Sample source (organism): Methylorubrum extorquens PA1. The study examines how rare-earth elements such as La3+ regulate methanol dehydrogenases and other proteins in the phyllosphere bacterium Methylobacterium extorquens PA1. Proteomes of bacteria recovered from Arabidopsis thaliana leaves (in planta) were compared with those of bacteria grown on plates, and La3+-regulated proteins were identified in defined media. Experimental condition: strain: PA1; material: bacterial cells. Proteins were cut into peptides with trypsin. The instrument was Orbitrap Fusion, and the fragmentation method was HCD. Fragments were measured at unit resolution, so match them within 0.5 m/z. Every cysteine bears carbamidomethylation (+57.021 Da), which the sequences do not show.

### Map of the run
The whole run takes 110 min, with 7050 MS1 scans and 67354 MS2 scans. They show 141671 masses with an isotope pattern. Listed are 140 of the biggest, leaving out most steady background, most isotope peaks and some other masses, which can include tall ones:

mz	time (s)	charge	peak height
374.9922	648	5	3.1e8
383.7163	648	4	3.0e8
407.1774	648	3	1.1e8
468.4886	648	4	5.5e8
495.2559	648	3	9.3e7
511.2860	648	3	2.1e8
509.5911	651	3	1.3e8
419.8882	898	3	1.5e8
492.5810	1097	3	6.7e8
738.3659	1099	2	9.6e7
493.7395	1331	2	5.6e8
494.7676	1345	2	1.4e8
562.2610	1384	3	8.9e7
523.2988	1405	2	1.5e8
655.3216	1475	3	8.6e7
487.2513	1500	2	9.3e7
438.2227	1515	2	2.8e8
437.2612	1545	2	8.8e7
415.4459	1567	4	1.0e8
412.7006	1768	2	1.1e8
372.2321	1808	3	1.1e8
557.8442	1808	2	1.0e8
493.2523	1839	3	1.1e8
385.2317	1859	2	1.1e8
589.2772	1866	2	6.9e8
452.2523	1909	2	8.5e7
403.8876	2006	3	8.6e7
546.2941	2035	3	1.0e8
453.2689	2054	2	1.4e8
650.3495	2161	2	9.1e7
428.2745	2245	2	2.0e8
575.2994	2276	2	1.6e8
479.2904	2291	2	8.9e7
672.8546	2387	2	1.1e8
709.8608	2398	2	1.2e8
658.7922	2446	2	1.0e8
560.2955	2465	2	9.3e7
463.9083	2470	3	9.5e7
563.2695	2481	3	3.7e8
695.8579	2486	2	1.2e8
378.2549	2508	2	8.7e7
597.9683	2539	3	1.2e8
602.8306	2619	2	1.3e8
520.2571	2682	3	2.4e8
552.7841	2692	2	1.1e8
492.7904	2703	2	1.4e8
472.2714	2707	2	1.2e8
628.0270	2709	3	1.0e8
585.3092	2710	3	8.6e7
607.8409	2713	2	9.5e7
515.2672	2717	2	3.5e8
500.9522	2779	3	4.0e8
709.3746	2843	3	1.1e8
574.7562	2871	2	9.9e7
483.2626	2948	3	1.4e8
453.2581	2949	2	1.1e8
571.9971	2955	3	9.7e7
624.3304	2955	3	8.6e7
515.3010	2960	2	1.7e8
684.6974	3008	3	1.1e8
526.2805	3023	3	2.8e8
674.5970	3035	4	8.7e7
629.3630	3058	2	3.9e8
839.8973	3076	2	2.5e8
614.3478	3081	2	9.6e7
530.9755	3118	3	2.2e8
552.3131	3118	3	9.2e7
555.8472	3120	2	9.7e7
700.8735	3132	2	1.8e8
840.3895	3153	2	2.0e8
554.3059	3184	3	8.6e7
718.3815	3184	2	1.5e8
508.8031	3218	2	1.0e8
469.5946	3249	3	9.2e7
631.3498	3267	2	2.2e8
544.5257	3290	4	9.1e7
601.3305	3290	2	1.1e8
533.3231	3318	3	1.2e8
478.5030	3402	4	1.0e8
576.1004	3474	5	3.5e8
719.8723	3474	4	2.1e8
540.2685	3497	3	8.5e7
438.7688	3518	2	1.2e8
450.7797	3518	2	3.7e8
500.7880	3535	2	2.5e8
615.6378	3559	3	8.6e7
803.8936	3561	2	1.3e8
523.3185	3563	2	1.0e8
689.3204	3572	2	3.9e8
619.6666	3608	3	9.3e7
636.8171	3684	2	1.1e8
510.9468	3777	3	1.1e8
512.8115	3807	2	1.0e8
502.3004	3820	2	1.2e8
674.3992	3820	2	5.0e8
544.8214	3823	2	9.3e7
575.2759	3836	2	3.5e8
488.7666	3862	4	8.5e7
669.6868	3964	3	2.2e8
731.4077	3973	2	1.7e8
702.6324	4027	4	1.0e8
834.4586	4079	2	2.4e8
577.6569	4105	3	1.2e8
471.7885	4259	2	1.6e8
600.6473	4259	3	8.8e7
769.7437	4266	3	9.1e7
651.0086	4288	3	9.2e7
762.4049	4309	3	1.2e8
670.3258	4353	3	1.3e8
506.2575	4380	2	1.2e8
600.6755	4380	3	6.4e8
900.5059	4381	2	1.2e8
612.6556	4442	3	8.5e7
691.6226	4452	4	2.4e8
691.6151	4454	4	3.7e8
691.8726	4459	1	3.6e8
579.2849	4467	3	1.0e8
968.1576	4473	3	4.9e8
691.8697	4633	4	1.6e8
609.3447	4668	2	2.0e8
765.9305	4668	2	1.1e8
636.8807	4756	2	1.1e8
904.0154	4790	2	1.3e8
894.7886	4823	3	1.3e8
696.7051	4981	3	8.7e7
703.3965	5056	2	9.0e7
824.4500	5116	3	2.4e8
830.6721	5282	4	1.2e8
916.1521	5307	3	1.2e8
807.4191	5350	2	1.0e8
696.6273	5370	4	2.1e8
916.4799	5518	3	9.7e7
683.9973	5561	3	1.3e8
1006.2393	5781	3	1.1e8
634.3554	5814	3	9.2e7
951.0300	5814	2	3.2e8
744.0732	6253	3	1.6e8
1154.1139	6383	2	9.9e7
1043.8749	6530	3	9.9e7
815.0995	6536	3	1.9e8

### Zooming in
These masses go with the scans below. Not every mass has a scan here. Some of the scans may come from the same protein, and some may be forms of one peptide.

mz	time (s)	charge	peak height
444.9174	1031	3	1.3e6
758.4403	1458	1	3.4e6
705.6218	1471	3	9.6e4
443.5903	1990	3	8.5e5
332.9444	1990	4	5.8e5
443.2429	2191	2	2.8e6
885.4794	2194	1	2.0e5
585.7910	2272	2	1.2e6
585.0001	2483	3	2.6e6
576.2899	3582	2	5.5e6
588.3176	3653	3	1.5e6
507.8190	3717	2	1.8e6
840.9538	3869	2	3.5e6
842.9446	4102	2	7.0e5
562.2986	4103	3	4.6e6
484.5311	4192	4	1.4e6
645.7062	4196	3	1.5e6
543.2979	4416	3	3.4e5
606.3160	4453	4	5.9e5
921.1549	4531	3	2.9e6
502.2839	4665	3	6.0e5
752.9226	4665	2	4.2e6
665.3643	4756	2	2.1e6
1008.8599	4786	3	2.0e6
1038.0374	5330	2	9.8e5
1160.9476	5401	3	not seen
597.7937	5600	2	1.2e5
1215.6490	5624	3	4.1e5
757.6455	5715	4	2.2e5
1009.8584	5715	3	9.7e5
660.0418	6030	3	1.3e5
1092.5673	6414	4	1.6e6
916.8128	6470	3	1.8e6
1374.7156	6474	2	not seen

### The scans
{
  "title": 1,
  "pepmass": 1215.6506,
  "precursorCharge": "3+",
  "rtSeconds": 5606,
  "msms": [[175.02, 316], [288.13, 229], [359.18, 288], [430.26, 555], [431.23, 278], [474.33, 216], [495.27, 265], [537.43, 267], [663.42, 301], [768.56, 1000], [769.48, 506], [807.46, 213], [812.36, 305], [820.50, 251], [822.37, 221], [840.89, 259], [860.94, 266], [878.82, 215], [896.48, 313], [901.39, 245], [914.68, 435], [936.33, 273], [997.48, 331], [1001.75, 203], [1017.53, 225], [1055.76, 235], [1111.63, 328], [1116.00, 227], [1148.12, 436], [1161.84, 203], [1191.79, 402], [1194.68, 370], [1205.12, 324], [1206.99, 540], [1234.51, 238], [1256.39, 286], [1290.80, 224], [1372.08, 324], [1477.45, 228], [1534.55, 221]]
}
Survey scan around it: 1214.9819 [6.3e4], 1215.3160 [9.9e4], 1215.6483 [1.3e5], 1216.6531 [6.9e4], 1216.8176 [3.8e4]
Top candidate: none found

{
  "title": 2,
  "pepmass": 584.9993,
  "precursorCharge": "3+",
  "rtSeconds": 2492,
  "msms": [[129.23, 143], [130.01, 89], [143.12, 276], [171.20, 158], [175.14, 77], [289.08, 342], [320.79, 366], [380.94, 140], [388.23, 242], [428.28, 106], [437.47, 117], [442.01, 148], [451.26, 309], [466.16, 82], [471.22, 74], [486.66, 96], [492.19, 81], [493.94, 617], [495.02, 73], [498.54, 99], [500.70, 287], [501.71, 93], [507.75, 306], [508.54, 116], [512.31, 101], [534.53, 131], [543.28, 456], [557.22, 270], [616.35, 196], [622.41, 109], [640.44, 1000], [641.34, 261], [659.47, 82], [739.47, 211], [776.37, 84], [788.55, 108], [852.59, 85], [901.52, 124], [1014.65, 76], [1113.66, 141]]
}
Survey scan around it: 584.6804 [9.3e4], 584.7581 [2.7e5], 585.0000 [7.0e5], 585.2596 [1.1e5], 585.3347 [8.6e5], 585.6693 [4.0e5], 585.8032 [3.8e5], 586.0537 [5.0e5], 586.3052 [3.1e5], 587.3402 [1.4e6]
Top candidate: SGTRKEELLVPPDALK (confidence 90%)
From: Transcription termination factor Rho (rho, A0A2N9AUW6, Methylorubrum extorquens)
Fragment matches:
543.28	y5
640.44	y6
320.79	y6 2+
739.47	y7
852.59	y8
659.47	b6
788.55	b7
901.52	b8
451.26	b8 2+
1014.65	b9
507.75	b9 2+
1113.66	b10
557.22	b10 2+
129.23	y1-H2O
428.28	y4-H2O
622.41	y6-H2O
512.31	b5-H2O

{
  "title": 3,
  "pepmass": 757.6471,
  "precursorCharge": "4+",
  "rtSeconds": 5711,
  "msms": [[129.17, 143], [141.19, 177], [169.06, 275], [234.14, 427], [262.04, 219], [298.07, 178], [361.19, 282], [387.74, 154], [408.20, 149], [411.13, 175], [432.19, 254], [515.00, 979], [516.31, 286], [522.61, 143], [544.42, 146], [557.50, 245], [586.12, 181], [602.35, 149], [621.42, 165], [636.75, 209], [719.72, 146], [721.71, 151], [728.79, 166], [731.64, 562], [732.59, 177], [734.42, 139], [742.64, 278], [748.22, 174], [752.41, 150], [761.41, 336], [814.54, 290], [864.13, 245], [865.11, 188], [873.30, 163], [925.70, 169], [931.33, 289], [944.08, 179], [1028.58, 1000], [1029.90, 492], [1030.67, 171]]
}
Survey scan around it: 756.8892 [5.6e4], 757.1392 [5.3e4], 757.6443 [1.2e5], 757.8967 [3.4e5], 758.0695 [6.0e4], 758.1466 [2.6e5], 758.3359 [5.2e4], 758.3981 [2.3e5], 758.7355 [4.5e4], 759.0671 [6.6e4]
Top candidate: NFVAIGLNYADHAAETGAAIPAEPIIFNK (confidence 90%)
From: 2-hydroxyhepta-2,4-diene-1,7-dioate isomerase (BK022_11600, A0A1S1P5R6, Methylorubrum extorquens)
Fragment matches:
408.20	y3
731.64	y6
1028.58	y9
515.00	y9 2+
721.71	y14 2+
925.70	y18 2+
262.04	b2
361.19	b3
432.19	b4
602.35	b6
873.30	b17 2+
944.08	b19 2+
129.17	y1-H2O
864.13	b17-H2O 2+
234.14	a2
732.59	y6 M+1

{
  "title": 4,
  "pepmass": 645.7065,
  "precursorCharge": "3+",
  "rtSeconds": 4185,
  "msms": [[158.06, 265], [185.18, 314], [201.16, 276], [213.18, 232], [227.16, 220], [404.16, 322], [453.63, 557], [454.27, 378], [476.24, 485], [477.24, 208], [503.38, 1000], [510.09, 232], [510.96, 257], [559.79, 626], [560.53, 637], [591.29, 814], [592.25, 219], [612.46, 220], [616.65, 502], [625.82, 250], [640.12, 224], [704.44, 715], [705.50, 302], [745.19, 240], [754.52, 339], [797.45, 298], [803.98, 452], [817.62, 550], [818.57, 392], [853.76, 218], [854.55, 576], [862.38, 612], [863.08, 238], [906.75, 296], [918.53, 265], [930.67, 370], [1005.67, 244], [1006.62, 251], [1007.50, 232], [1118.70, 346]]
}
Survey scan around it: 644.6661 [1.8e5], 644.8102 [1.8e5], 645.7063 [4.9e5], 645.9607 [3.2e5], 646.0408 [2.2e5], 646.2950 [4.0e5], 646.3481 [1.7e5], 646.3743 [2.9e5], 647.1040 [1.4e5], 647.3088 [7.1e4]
Top candidate: LVEHGRDVVILLDSITR (confidence 99%)
From: Transcription termination factor Rho (rho, A0A2N9AUW6, Methylorubrum extorquens)
Fragment matches:
476.24	y4
591.29	y5
704.44	y6
817.62	y7
930.67	y8
797.45	y14 2+
862.38	y15 2+
213.18	b2
404.16	b7 2+
906.75	b8
453.63	b8 2+
1005.67	b9
503.38	b9 2+
1118.70	b10
559.79	b10 2+
616.65	b11 2+
158.06	y1-NH3
185.18	a2
640.12	p-H2O 3+
477.24	y4 M+1
592.25	y5 M+1
705.50	y6 M+1

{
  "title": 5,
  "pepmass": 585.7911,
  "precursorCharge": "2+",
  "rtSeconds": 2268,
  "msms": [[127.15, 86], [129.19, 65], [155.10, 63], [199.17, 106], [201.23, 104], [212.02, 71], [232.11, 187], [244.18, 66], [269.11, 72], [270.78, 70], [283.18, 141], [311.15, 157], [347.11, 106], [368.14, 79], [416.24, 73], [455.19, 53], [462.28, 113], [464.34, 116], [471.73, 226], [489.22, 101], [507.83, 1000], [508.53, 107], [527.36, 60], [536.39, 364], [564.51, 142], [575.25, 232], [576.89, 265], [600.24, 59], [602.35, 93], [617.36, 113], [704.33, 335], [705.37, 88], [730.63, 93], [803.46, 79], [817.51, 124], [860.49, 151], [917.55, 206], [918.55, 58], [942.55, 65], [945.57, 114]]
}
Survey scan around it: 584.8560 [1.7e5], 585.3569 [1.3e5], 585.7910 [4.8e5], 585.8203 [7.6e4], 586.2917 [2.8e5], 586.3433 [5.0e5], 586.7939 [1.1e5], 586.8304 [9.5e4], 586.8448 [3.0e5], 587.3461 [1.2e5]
Top candidate: VGPGGVEIDDGR (confidence 99%)
From: Uncharacterized protein (BK022_09030, A0A1S1P5I4, Methylorubrum extorquens)
Fragment matches:
232.11	y2
347.11	y3
462.28	y4
575.25	y5
704.33	y6
803.46	y7
860.49	y8
917.55	y9
507.83	y10 2+
536.39	y11 2+
311.15	b4
368.14	b5
527.36	y11-H2O 2+
129.19	a2
283.18	a4
576.89	p-H2O 2+
705.37	y6 M+1
918.55	y9 M+1

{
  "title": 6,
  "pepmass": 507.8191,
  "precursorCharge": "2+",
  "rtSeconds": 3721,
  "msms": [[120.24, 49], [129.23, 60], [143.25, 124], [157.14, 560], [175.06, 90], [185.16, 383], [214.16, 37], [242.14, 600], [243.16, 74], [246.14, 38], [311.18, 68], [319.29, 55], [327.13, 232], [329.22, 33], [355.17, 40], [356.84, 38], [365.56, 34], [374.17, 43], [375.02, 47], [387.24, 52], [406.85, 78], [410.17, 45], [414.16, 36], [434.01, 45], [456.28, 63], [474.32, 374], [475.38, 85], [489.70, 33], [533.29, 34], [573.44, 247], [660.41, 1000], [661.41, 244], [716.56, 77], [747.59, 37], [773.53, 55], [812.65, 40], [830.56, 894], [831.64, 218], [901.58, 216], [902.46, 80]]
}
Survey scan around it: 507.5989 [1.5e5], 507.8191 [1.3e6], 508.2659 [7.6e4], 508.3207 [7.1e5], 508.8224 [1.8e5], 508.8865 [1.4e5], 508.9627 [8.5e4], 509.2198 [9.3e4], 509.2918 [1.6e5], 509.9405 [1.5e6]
Top candidate: LAGLSVSVLR (confidence 99%)
From: Beta-lactamase (Mchl_4865, B7KSG2, Methylorubrum extorquens)
Fragment matches:
175.06	y1
474.32	y4
573.44	y5
660.41	y6
773.53	y7
830.56	y8
901.58	y9
185.16	b2
242.14	b3
355.17	b4
456.28	y4-H2O
214.16	a3
327.13	a4
157.14	a2 or y1-H2O
475.38	y4 M+1
661.41	y6 M+1
831.64	y8 M+1
902.46	y9 M+1

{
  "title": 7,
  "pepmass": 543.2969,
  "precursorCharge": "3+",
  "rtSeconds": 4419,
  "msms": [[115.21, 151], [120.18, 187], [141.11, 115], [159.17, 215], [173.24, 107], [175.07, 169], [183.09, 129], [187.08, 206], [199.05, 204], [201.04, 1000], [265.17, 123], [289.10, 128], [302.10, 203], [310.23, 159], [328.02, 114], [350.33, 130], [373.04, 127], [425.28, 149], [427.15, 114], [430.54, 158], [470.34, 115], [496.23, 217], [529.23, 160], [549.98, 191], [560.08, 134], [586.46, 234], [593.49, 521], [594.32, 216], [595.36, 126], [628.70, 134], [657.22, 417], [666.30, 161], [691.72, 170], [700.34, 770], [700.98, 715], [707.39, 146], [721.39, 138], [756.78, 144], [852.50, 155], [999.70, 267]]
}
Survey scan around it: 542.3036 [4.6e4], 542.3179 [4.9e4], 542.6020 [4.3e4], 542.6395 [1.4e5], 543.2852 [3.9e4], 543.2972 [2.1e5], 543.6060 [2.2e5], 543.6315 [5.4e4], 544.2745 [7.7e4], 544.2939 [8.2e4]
Top candidate: DLSGTLRDLAGPGLSR (confidence 90%)
From: 2-hydroxyhepta-2,4-diene-1,7-dioate isomerase (BK022_11600, A0A1S1P5R6, Methylorubrum extorquens)
Fragment matches:
175.07	y1
529.23	y5
265.17	y5 2+
586.46	y6
628.70	y12 2+
700.34	y14 2+
756.78	y15 2+
373.04	b4
201.04	a2
657.22	y7 or y13 2+

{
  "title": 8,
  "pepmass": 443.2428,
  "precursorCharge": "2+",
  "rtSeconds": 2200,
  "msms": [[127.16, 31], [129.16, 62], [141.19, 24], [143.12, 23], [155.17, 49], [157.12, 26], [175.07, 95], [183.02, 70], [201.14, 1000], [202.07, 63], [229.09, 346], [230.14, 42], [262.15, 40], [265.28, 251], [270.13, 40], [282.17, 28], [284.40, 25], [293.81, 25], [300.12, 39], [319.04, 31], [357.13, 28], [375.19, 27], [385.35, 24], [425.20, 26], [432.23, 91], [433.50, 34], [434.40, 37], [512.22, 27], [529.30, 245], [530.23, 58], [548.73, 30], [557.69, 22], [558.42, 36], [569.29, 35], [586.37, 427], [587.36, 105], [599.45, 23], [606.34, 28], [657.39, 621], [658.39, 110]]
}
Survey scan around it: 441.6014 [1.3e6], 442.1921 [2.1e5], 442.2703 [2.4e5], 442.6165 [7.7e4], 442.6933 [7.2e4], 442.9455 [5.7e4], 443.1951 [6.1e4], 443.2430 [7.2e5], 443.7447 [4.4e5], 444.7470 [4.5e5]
Compared with scan 7, the neutral mass is about 742.40 Da lighter. Shared peaks include scan 7's y1, y5, y5 2+ and y6.
Top candidate: DLAGPGLSR (confidence 99%)
From: 2-hydroxyhepta-2,4-diene-1,7-dioate isomerase (BK022_11600, A0A1S1P5R6, Methylorubrum extorquens)
Fragment matches:
175.07	y1
262.15	y2
375.19	y3
432.23	y4
529.30	y5
265.28	y5 2+
586.37	y6
657.39	y7
229.09	b2
300.12	b3
357.13	b4
157.12	y1-H2O
512.22	y5-NH3
569.29	y6-NH3
282.17	b3-H2O
606.34	b7-H2O
201.14	a2
530.23	y5 M+1
587.36	y6 M+1
658.39	y7 M+1

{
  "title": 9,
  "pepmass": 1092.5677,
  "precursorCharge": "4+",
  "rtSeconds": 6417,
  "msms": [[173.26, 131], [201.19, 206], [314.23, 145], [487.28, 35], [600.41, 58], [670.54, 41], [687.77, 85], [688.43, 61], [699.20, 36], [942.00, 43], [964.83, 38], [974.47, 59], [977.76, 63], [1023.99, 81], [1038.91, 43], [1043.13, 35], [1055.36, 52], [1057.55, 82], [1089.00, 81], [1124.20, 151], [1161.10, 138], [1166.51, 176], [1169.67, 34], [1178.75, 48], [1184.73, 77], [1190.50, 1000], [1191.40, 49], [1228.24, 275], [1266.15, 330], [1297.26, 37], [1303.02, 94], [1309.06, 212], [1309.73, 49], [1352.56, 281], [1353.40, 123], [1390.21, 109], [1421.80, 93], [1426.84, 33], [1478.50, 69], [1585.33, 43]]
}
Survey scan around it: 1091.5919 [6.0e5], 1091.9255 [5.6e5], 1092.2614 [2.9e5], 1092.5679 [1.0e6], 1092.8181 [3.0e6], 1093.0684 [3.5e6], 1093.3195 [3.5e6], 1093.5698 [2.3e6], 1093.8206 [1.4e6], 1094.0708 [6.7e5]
Top candidate: TVLMQNIAQSITINHPECYLIVLLIDERPEEVTDMIR (confidence 60%) / anything else (confidence 40%)
From: Transcription termination factor Rho (rho, A0A2N9AUW6, Methylorubrum extorquens), if the peptide is right
Fragment matches:
964.83	y16 2+
1352.56	y22 2+
1166.51	y29 3+
1266.15	y32 3+
1390.21	y35 3+
201.19	b2
314.23	b3
600.41	b11 2+
974.47	y8-H2O
670.54	b6-NH3
173.26	a2
1089.00	y27-H2O 3+ or y27-NH3 3+

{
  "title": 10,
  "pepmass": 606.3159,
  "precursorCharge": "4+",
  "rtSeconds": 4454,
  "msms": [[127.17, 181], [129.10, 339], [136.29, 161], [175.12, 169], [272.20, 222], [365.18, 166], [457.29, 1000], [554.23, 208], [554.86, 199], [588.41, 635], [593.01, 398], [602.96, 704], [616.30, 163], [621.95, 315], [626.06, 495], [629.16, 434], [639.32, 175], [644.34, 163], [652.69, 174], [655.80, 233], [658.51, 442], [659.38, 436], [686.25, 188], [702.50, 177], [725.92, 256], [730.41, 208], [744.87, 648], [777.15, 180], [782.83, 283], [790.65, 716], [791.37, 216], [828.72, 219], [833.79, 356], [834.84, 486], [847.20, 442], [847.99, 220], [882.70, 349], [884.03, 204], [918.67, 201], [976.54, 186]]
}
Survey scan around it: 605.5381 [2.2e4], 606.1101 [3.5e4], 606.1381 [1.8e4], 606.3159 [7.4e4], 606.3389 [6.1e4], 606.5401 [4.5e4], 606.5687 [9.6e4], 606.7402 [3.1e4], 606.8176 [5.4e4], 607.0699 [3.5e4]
Top candidate: KTVELMLMNHLPGDLAAMGQPR (confidence 90%)
From: Beta-lactamase (Mchl_4865, B7KSG2, Methylorubrum extorquens)
Fragment matches:
175.12	y1
272.20	y2
457.29	y4
588.41	y5
659.38	y6
730.41	y7
702.50	b6
790.65	b14 2+
847.20	b15 2+
882.70	b16 2+
655.80	b11 2+ or y18 3+

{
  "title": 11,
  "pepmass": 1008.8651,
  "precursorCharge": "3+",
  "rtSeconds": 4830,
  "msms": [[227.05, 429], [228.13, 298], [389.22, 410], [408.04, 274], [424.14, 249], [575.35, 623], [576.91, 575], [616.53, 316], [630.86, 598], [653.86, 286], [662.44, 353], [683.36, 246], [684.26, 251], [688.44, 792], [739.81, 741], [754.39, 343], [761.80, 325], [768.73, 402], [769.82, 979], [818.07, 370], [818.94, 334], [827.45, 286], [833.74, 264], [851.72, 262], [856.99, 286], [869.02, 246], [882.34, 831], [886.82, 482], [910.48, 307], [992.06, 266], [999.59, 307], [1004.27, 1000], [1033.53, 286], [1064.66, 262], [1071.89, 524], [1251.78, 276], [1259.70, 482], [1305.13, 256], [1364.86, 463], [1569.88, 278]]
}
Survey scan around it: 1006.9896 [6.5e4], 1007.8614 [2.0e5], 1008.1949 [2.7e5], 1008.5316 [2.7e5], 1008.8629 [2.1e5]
Top candidate: unknown

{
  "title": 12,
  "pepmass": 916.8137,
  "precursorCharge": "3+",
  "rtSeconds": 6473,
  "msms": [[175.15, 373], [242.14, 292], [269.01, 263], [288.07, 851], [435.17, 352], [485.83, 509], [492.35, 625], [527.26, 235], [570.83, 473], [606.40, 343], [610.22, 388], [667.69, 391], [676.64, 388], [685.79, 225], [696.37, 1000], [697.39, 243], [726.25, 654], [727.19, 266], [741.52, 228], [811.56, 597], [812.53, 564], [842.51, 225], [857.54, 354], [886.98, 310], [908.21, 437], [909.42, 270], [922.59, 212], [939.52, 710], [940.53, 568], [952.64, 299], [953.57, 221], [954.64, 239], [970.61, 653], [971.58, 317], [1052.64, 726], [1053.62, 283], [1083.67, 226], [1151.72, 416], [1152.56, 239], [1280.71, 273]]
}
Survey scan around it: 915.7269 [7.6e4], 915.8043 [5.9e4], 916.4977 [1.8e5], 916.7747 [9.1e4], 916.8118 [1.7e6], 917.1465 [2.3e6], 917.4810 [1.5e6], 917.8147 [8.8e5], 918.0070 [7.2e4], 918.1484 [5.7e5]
Top candidate: QLAANETEIIGAGTVEVLQDGFGFLR (confidence 99%)
From: Transcription termination factor Rho (rho, A0A2N9AUW6, Methylorubrum extorquens)
Fragment matches:
175.15	y1
288.07	y2
435.17	y3
492.35	y4
696.37	y6
811.56	y7
939.52	y8
1052.64	y9
527.26	y9 2+
1151.72	y10
1280.71	y11
242.14	b2
857.54	b8
970.61	b9
1083.67	b10
685.79	b14 2+
922.59	y8-NH3
952.64	b9-H2O
676.64	b14-H2O 2+
726.25	b15-H2O 2+
697.39	y6 M+1
953.57	b9-H2O M+1
971.58	b9 M+1
1053.62	y9 M+1
1152.56	y10 M+1

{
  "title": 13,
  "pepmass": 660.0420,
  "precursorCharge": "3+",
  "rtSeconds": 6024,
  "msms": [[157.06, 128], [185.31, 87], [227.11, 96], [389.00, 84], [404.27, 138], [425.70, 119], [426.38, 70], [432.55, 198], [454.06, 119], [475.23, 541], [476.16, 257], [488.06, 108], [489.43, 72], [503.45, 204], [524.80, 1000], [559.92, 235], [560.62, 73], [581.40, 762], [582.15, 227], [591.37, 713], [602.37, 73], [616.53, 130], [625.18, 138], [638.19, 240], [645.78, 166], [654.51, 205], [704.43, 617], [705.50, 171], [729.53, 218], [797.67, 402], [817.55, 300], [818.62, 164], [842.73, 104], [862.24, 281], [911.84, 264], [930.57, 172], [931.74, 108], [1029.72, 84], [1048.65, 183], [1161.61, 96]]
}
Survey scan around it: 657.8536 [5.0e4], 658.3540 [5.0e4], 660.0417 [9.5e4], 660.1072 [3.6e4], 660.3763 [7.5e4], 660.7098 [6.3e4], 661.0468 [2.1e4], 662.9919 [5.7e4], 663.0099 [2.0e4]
Against scan 4, this peptide measures about 43.01 Da heavier. Recurring here: scan 4's y5, y6, y7, y8, y14 2+ and y15 2+. Shifted by that mass, divided by the ion's charge: that scan's b8 2+ to 475.23, b9 to 1048.65, b9 2+ to 524.80, b10 to 1161.61, b10 2+ to 581.40.
Top candidate: (carb)-LVEHGRDVVILLDSITR (confidence 85%) / anything else (confidence 15%)
From: Transcription termination factor Rho (rho, A0A2N9AUW6, Methylorubrum extorquens)
Fragment matches:
591.37	y5
704.43	y6
817.55	y7
930.57	y8
1029.72	y9
797.67	y14 2+
862.24	y15 2+
911.84	y16 2+
157.06	b1
475.23	b8 2+
1048.65	b9
524.80	b9 2+
1161.61	b10
581.40	b10 2+
638.19	b11 2+
425.70	b7 2+ or b11 3+
705.50	y6 M+1
818.62	y7 M+1
931.74	y8 M+1

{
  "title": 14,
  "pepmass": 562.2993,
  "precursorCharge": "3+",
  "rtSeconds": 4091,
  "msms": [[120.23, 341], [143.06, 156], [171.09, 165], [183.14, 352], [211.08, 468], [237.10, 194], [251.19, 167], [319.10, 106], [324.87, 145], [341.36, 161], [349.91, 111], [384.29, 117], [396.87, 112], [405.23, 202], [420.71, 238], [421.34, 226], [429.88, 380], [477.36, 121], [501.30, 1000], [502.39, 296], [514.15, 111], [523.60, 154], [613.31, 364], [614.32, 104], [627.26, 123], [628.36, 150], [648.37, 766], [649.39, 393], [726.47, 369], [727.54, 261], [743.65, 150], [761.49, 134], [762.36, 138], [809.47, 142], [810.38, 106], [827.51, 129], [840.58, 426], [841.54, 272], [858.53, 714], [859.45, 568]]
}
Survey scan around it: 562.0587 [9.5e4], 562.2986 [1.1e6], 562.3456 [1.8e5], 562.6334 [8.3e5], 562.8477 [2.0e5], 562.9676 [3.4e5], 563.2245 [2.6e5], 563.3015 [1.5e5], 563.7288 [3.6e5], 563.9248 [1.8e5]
Top candidate: VHFDNLTPLFPTQR (confidence 99%)
From: Transcription termination factor Rho (rho, A0A2N9AUW6, Methylorubrum extorquens)
Fragment matches:
501.30	y4
251.19	y4 2+
648.37	y5
324.87	y5 2+
761.49	y6
858.53	y7
429.88	y7 2+
237.10	b2
384.29	b3
613.31	b5
726.47	b6
827.51	b7
809.47	b7-H2O
405.23	b7-H2O 2+
120.23	imm. F
502.39	y4 M+1
614.32	b5 M+1
649.39	y5 M+1

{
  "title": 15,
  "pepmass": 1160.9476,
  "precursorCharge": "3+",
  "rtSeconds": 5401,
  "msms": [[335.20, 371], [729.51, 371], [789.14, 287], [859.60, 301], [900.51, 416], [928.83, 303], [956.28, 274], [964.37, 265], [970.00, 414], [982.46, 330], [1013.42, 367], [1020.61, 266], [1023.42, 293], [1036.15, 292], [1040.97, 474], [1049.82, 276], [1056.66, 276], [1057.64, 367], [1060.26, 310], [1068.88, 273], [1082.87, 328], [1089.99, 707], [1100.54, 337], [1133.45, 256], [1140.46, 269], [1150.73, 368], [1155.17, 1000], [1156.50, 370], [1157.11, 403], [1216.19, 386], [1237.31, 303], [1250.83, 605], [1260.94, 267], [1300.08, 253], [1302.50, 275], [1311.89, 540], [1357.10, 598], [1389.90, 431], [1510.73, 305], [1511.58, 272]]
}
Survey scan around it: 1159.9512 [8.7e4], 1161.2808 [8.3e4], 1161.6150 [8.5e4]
Top candidate: not identified

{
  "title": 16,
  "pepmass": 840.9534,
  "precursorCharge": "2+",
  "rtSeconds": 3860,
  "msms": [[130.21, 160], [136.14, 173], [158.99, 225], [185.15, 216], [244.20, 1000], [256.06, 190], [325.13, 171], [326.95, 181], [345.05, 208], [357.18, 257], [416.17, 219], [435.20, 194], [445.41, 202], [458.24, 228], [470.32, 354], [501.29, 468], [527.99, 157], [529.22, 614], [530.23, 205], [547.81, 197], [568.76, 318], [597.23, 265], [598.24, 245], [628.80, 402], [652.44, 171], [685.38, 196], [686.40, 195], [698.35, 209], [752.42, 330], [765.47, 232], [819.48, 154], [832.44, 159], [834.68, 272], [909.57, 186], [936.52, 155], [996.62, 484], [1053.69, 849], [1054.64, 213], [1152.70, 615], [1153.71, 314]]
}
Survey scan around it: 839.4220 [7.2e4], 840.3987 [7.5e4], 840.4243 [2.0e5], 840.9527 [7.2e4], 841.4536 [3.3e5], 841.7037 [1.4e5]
Top candidate: APSCIVGPNDTVILPK (confidence 98%)
From: 2-hydroxyhepta-2,4-diene-1,7-dioate isomerase (BK022_11600, A0A1S1P5R6, Methylorubrum extorquens)
Fragment matches:
244.20	y2
357.18	y3
470.32	y4
996.62	y9
1053.69	y10
1152.70	y11
256.06	b3
416.17	b4
529.22	b5
685.38	b7
130.21	y1-NH3
652.44	y6-H2O
501.29	a5
530.23	b5 M+1
1054.64	y10 M+1
1153.71	y11 M+1

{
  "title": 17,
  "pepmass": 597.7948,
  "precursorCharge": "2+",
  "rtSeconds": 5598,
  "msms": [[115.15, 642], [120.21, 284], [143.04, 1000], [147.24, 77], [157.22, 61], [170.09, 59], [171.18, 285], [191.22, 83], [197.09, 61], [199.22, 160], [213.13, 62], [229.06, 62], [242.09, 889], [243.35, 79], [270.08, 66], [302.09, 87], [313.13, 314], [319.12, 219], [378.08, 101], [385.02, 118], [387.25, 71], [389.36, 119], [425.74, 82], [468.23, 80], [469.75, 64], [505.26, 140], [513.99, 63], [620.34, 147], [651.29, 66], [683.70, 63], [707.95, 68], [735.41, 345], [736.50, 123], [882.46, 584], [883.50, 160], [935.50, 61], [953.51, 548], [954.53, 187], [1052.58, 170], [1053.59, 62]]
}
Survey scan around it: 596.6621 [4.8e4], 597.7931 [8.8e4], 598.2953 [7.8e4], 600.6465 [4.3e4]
Top candidate: (carb)-VVAFDDWTAK (confidence 85%) / anything else (confidence 15%)
From: 2-hydroxyhepta-2,4-diene-1,7-dioate isomerase (BK022_11600, A0A1S1P5R6, Methylorubrum extorquens)
Fragment matches:
147.24	y1
319.12	y3
505.26	y4
620.34	y5
735.41	y6
882.46	y7
953.51	y8
1052.58	y9
143.04	b1
242.09	b2
313.13	b3
935.50	y8-H2O
468.23	y8-H2O 2+
115.15	a1
120.21	imm. F
736.50	y6 M+1
883.50	y7 M+1
954.53	y8 M+1
1053.59	y9 M+1

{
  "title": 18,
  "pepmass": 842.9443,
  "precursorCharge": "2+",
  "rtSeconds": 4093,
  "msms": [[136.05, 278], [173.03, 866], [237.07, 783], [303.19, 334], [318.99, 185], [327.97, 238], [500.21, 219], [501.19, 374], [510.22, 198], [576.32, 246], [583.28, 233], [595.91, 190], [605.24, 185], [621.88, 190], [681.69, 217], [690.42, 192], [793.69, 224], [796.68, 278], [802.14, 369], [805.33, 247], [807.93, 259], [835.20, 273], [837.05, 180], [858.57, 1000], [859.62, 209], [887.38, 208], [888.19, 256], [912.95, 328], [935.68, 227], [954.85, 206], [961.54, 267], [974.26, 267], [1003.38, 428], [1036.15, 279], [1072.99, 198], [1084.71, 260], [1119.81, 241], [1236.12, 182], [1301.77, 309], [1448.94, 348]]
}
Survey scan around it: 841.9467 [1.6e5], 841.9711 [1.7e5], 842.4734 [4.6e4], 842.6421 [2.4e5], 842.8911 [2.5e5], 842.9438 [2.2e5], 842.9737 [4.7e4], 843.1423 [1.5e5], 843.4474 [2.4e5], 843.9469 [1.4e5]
Same neutral mass as scan 14, at another charge and at about the same time. The peaks in common include that scan's b2, y4 and y7.
Top candidate: VHFDNLTPLFPTQR (confidence 99%)
From: Transcription termination factor Rho (rho, A0A2N9AUW6, Methylorubrum extorquens)
Fragment matches:
303.19	y2
501.19	y4
858.57	y7
1301.77	y11
1448.94	y12
793.69	y13 2+
237.07	b2
859.62	y7 M+1

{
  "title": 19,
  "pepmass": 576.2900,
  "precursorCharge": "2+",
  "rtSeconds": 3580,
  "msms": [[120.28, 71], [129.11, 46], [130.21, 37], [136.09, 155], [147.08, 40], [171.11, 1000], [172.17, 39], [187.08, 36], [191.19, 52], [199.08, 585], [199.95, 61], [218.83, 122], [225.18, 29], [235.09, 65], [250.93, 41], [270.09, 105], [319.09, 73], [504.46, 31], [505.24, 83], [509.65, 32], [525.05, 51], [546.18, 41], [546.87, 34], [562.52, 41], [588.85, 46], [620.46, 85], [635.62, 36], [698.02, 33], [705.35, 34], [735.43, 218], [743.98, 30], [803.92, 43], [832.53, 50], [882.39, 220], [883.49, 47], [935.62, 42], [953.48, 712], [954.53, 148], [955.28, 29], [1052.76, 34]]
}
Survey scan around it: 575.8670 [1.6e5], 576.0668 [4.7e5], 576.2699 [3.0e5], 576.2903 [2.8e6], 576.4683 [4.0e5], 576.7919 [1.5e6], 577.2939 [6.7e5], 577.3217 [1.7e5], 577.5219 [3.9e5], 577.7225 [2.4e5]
Against scan 17, the neutral mass is about 43.01 Da lighter. Shared peaks include that scan's y1, y3, y4, y5, y6, y7 and y8. Shifted by that mass: that scan's b2 to 199.08, b3 to 270.09.
Top candidate: VVAFDDWTAK (confidence 99%)
From: 2-hydroxyhepta-2,4-diene-1,7-dioate isomerase (BK022_11600, A0A1S1P5R6, Methylorubrum extorquens)
Fragment matches:
147.08	y1
319.09	y3
505.24	y4
620.46	y5
735.43	y6
882.39	y7
953.48	y8
199.08	b2
270.09	b3
129.11	y1-H2O
171.11	a2
883.49	y7 M+1
954.53	y8 M+1

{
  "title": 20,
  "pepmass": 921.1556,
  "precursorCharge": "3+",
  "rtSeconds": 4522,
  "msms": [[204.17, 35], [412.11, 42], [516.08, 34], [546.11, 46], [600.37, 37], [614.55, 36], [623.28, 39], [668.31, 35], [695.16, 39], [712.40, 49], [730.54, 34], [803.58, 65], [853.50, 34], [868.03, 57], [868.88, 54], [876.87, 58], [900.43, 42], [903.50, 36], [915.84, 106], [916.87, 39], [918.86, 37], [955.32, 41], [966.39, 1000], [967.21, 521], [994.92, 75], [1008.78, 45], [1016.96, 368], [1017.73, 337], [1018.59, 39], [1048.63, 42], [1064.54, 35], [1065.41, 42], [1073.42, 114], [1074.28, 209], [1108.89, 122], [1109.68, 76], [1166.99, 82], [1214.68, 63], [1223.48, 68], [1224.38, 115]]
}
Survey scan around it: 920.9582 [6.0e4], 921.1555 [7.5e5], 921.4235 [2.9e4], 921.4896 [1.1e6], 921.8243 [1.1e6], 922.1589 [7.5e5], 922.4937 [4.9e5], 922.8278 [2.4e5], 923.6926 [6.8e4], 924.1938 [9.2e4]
Top candidate: TSQNDALTPVEAPAEAVVAPADLVARR (confidence 90%)
From: Transcription termination factor Rho (rho, A0A2N9AUW6, Methylorubrum extorquens)
Fragment matches:
614.55	y5
1166.99	y11
803.58	y16 2+
868.03	y17 2+
966.39	y19 2+
1073.42	y21 2+
1108.89	y22 2+
1223.48	y24 2+
546.11	b5
1074.28	b22 2+
600.37	b6-NH3
900.43	a9
1016.96	b21 2+ or y20 2+

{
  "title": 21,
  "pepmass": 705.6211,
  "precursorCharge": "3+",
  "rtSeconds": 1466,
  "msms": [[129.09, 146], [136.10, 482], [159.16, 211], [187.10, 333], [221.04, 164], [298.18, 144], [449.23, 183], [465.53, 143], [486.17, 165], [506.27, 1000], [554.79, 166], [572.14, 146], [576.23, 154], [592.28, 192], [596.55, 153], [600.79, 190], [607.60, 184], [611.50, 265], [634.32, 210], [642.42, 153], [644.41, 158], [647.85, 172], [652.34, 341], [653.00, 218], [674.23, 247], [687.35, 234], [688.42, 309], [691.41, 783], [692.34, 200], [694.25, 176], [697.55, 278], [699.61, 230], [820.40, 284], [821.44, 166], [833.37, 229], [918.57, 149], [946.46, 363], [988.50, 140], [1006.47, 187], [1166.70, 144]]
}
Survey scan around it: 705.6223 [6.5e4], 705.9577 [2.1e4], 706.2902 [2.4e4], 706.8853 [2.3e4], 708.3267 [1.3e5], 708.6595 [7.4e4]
Top candidate: DACENKDIYGEEGQGNCR (confidence 99%)
From: Uncharacterized protein (BK022_09030, A0A1S1P5I4, Methylorubrum extorquens)
Fragment matches:
449.23	y3
506.27	y4
634.32	y5
691.41	y6
820.40	y7
1006.47	y9
187.10	b2
833.37	b7
946.46	b8
674.23	y6-NH3
572.14	b5-H2O
159.16	a2
136.10	imm. Y
692.34	y6 M+1
821.44	y7 M+1

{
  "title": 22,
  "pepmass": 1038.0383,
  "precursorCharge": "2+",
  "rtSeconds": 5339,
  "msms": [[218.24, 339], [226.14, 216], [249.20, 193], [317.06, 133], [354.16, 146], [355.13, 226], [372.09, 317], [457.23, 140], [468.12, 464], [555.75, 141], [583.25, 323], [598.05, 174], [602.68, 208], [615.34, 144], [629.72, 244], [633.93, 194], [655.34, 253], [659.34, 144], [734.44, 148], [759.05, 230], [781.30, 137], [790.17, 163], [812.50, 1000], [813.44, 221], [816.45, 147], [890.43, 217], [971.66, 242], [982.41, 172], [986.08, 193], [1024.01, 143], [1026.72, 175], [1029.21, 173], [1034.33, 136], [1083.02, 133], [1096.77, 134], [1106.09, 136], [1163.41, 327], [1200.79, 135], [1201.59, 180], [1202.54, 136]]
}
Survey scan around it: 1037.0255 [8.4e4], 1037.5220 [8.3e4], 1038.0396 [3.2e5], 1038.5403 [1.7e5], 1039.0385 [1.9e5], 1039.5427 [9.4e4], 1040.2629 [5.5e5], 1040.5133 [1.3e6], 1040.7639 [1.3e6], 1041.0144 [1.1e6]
Top candidate: QNEIDFQTSTVPLGDLVAK (confidence 90%)
From: Beta-lactamase (Mchl_4865, B7KSG2, Methylorubrum extorquens)
Fragment matches:
218.24	y2
317.06	y3
812.50	y8
1200.79	y12
372.09	b3
226.14	b2-NH3
354.16	b3-H2O
355.13	b3-NH3
468.12	b4-NH3
583.25	b5-NH3
457.23	a4
1029.21	p-H2O 2+
813.44	y8 M+1

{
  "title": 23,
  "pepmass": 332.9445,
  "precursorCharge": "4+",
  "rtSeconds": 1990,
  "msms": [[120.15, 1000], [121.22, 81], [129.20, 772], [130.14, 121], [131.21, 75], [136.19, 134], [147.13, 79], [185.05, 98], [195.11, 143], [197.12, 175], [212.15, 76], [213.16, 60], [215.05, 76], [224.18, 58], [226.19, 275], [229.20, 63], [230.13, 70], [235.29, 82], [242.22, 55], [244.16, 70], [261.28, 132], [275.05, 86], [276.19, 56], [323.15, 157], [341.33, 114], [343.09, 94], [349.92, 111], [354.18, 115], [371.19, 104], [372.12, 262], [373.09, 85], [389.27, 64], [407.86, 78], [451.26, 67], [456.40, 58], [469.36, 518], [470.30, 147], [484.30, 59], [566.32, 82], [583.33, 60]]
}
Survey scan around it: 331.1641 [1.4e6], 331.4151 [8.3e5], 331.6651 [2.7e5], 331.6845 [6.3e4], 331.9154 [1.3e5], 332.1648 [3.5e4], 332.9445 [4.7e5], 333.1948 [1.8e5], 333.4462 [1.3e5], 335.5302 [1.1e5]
Top candidate: FKLELDNPPKK (confidence 99%)
From: Transcription termination factor Rho (rho, A0A2N9AUW6, Methylorubrum extorquens)
Fragment matches:
147.13	y1
275.05	y2
372.12	y3
469.36	y4
235.29	y4 2+
583.33	y5
349.92	y6 2+
389.27	b3
129.20	y1-H2O
354.18	y3-H2O
451.26	y4-H2O
371.19	b3-H2O
195.11	b3 2+ or y5 3+
120.15	imm. F
373.09	y3 M+1
470.30	y4 M+1

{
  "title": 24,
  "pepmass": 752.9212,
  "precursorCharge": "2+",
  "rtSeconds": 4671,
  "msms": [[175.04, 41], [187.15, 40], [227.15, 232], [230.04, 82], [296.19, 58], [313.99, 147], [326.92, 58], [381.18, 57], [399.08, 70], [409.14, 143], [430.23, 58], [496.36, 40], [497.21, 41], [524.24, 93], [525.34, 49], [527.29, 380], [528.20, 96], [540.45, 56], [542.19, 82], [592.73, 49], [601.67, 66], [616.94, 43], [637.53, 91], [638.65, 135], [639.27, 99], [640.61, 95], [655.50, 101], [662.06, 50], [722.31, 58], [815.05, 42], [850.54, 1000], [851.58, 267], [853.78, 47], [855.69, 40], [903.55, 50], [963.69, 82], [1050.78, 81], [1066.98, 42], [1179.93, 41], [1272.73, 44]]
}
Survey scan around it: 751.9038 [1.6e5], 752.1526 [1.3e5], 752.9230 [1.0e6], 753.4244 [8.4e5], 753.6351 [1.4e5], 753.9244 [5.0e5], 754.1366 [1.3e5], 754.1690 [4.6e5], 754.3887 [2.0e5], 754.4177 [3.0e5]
Top candidate: IDPESLPLLPPGTR (confidence 99%)
From: 2-hydroxyhepta-2,4-diene-1,7-dioate isomerase (BK022_11600, A0A1S1P5R6, Methylorubrum extorquens)
Fragment matches:
175.04	y1
430.23	y4
527.29	y5
640.61	y6
850.54	y8
963.69	y9
1050.78	y10
639.27	y12 2+
542.19	b5
655.50	b6
524.24	b5-H2O
637.53	b6-H2O
528.20	y5 M+1
851.58	y8 M+1

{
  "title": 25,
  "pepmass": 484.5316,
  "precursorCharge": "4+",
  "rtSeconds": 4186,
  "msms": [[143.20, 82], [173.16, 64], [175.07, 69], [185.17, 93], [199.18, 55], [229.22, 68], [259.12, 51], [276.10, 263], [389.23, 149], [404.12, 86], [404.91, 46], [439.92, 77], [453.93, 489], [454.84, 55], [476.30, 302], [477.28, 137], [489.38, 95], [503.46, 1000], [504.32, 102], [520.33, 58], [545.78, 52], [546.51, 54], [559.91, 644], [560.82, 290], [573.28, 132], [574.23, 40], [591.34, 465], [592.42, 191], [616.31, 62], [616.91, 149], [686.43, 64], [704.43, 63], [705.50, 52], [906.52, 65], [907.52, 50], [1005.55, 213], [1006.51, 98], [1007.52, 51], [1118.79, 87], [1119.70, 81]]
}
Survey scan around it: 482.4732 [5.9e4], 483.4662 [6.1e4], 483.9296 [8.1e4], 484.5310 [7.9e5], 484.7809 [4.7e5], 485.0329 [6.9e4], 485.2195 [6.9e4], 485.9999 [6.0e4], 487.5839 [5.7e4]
Same neutral mass as scan 4, in a different charge state and at about the same time. The peaks in common include that scan's b9, b9 2+, b10, b10 2+, b11 2+, y4, y5 and y6.
Top candidate: LVEHGRDVVILLDSITR (confidence 99%)
From: Transcription termination factor Rho (rho, A0A2N9AUW6, Methylorubrum extorquens)
Fragment matches:
175.07	y1
276.10	y2
389.23	y3
476.30	y4
591.34	y5
704.43	y6
404.12	b7 2+
906.52	b8
453.93	b8 2+
1005.55	b9
503.46	b9 2+
1118.79	b10
559.91	b10 2+
616.31	b11 2+
259.12	y2-NH3
573.28	y5-H2O
686.43	y6-H2O
185.17	a2
574.23	y5-H2O M+1
592.42	y5 M+1
1006.51	b9 M+1

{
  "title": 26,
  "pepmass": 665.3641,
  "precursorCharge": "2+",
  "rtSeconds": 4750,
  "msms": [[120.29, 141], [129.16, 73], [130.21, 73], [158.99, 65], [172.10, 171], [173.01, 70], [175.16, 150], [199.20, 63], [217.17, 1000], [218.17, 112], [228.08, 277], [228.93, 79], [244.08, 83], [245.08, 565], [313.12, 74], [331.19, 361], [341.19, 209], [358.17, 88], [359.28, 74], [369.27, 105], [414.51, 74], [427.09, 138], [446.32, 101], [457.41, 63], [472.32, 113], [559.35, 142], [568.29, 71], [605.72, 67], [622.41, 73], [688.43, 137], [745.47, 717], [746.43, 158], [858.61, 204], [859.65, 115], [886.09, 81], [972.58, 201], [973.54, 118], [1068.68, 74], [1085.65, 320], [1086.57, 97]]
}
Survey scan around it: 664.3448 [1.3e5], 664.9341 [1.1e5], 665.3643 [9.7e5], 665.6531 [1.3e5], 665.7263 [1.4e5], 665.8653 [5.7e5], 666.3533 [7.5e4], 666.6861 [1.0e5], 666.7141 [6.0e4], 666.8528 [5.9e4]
Top candidate: MILNLGELDGVR (confidence 99%)
From: Beta-lactamase (Mchl_4865, B7KSG2, Methylorubrum extorquens)
Fragment matches:
175.16	y1
331.19	y3
446.32	y4
559.35	y5
688.43	y6
745.47	y7
858.61	y8
972.58	y9
1085.65	y10
245.08	b2
358.17	b3
472.32	b4
313.12	y3-H2O
1068.68	y10-NH3
341.19	b3-NH3
568.29	b5-NH3
217.17	a2
746.43	y7 M+1
859.65	y8 M+1
973.54	y9 M+1
1086.57	y10 M+1

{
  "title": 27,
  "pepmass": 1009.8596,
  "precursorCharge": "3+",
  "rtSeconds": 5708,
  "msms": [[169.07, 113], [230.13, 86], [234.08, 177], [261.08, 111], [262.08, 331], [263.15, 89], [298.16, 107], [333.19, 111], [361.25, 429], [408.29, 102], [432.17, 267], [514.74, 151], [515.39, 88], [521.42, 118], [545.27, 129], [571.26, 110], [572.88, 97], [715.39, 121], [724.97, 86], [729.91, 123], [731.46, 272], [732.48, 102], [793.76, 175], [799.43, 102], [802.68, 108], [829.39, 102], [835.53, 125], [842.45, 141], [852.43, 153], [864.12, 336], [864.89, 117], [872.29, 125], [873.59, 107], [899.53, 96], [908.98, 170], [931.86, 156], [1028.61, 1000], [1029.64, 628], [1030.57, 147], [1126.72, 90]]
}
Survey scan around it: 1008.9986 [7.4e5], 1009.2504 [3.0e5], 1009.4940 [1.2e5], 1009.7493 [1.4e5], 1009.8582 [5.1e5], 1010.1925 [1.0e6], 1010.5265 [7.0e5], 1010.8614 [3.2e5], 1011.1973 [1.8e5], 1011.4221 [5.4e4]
Same neutral mass as scan 3, in a different charge state and at about the same time. Recurring here: scan 3's b2, b3, b4, y3, y6, y9 and y9 2+.
Top candidate: NFVAIGLNYADHAAETGAAIPAEPIIFNK (confidence 99%)
From: 2-hydroxyhepta-2,4-diene-1,7-dioate isomerase (BK022_11600, A0A1S1P5R6, Methylorubrum extorquens)
Fragment matches:
261.08	y2
408.29	y3
521.42	y4
731.46	y6
1028.61	y9
514.74	y9 2+
262.08	b2
361.25	b3
432.17	b4
545.27	b5
715.39	b7
829.39	b8
793.76	b15 2+
842.45	y7-H2O
835.53	b16-H2O 2+
864.12	b17-H2O 2+
899.53	b18-H2O 2+
234.08	a2
333.19	a3
732.48	y6 M+1
1029.64	y9 M+1

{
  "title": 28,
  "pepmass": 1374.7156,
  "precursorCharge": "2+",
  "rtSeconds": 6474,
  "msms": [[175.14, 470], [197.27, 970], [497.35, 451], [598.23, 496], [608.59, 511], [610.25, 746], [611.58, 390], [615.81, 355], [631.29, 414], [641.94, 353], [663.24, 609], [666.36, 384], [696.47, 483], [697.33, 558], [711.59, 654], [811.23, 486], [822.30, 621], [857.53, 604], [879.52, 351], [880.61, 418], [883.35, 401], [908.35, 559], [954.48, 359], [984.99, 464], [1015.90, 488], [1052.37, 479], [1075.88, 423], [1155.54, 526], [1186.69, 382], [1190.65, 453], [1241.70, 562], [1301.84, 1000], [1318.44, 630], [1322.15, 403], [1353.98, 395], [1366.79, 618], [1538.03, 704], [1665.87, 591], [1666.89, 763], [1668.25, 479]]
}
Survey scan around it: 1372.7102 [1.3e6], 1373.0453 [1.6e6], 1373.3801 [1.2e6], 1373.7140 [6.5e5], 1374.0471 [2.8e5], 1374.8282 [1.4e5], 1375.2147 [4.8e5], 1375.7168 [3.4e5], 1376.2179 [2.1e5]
Same neutral mass as scan 12, at another charge and at about the same time. Recurring here: that scan's b8, y1, y6, y7 and y9.
Top candidate: QLAANETEIIGAGTVEVLQDGFGFLR (confidence 90%)
From: Transcription termination factor Rho (rho, A0A2N9AUW6, Methylorubrum extorquens)
Fragment matches:
175.14	y1
696.47	y6
811.23	y7
1052.37	y9
1538.03	y14
1665.87	y16
857.53	b8
610.25	b6-NH3
1666.89	y16 M+1

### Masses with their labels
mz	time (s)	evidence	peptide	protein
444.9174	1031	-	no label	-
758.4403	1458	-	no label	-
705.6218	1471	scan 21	DACENKDIYGEEGQGNCR	Uncharacterized protein (A0A1S1P5I4)
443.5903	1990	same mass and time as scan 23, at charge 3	FKLELDNPPKK	rho
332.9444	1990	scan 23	FKLELDNPPKK	rho
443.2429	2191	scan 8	DLAGPGLSR	2-hydroxyhepta-2,4-diene-1,7-dioate isomerase (A0A1S1P5R6)
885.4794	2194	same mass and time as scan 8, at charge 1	DLAGPGLSR	2-hydroxyhepta-2,4-diene-1,7-dioate isomerase (A0A1S1P5R6)
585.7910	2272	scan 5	VGPGGVEIDDGR	Uncharacterized protein (A0A1S1P5I4)
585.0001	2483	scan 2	SGTRKEELLVPPDALK	rho
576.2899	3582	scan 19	VVAFDDWTAK	2-hydroxyhepta-2,4-diene-1,7-dioate isomerase (A0A1S1P5R6)
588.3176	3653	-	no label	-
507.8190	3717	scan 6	LAGLSVSVLR	Beta-lactamase (B7KSG2)
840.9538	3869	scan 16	APSCIVGPNDTVILPK	2-hydroxyhepta-2,4-diene-1,7-dioate isomerase (A0A1S1P5R6)
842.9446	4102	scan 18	VHFDNLTPLFPTQR	rho
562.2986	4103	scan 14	VHFDNLTPLFPTQR	rho
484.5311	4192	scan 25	LVEHGRDVVILLDSITR	rho
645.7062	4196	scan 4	LVEHGRDVVILLDSITR	rho
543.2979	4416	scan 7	DLSGTLRDLAGPGLSR	2-hydroxyhepta-2,4-diene-1,7-dioate isomerase (A0A1S1P5R6)
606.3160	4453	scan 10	KTVELMLMNHLPGDLAAMGQPR	Beta-lactamase (B7KSG2)
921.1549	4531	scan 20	TSQNDALTPVEAPAEAVVAPADLVARR	rho
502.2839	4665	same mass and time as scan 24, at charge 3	IDPESLPLLPPGTR	2-hydroxyhepta-2,4-diene-1,7-dioate isomerase (A0A1S1P5R6)
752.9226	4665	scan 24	IDPESLPLLPPGTR	2-hydroxyhepta-2,4-diene-1,7-dioate isomerase (A0A1S1P5R6)
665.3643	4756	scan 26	MILNLGELDGVR	Beta-lactamase (B7KSG2)
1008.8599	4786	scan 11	no label	-
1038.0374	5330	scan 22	QNEIDFQTSTVPLGDLVAK	Beta-lactamase (B7KSG2)
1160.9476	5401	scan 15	no label	-
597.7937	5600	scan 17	(carb)-VVAFDDWTAK	2-hydroxyhepta-2,4-diene-1,7-dioate isomerase (A0A1S1P5R6)
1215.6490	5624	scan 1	no label	-
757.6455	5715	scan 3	NFVAIGLNYADHAAETGAAIPAEPIIFNK	2-hydroxyhepta-2,4-diene-1,7-dioate isomerase (A0A1S1P5R6)
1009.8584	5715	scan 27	NFVAIGLNYADHAAETGAAIPAEPIIFNK	2-hydroxyhepta-2,4-diene-1,7-dioate isomerase (A0A1S1P5R6)
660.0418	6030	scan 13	(carb)-LVEHGRDVVILLDSITR	rho
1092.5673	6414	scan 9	TVLMQNIAQSITINHPECYLIVLLIDERPEEVTDMIR (uncertain)	rho, if the peptide is right
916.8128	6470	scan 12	QLAANETEIIGAGTVEVLQDGFGFLR	rho
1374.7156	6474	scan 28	QLAANETEIIGAGTVEVLQDGFGFLR	rho

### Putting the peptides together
- Scans 2, 4, 12, 13, 14, 18, 20, 23, 25 and 28: 6 peptides of Transcription termination factor Rho (rho, A0A2N9AUW6, Methylorubrum extorquens). These scans cover residues 42-68, 110-135, 200-224, 322-338 and 432-447 of its 487 residues. Scan 9 may belong here too.
- Scans 3, 7, 8, 16, 17, 19, 24 and 27: 6 peptides of 2-hydroxyhepta-2,4-diene-1,7-dioate isomerase (BK022_11600, A0A1S1P5R6, Methylorubrum extorquens). These scans cover residues 25-40, 49-62, 72-116 and 277-286 of its 294 residues.
- Scans 5 and 21: 2 peptides of Uncharacterized protein (BK022_09030, A0A1S1P5I4, Methylorubrum extorquens). These scans cover residues 28-39 and 59-76 of its 83 residues.
- Scans 6, 10, 22 and 26: 4 peptides of Beta-lactamase (Mchl_4865, B7KSG2, Methylorubrum extorquens). These scans cover residues 33-42, 156-174, 287-298 and 303-324 of its 405 residues.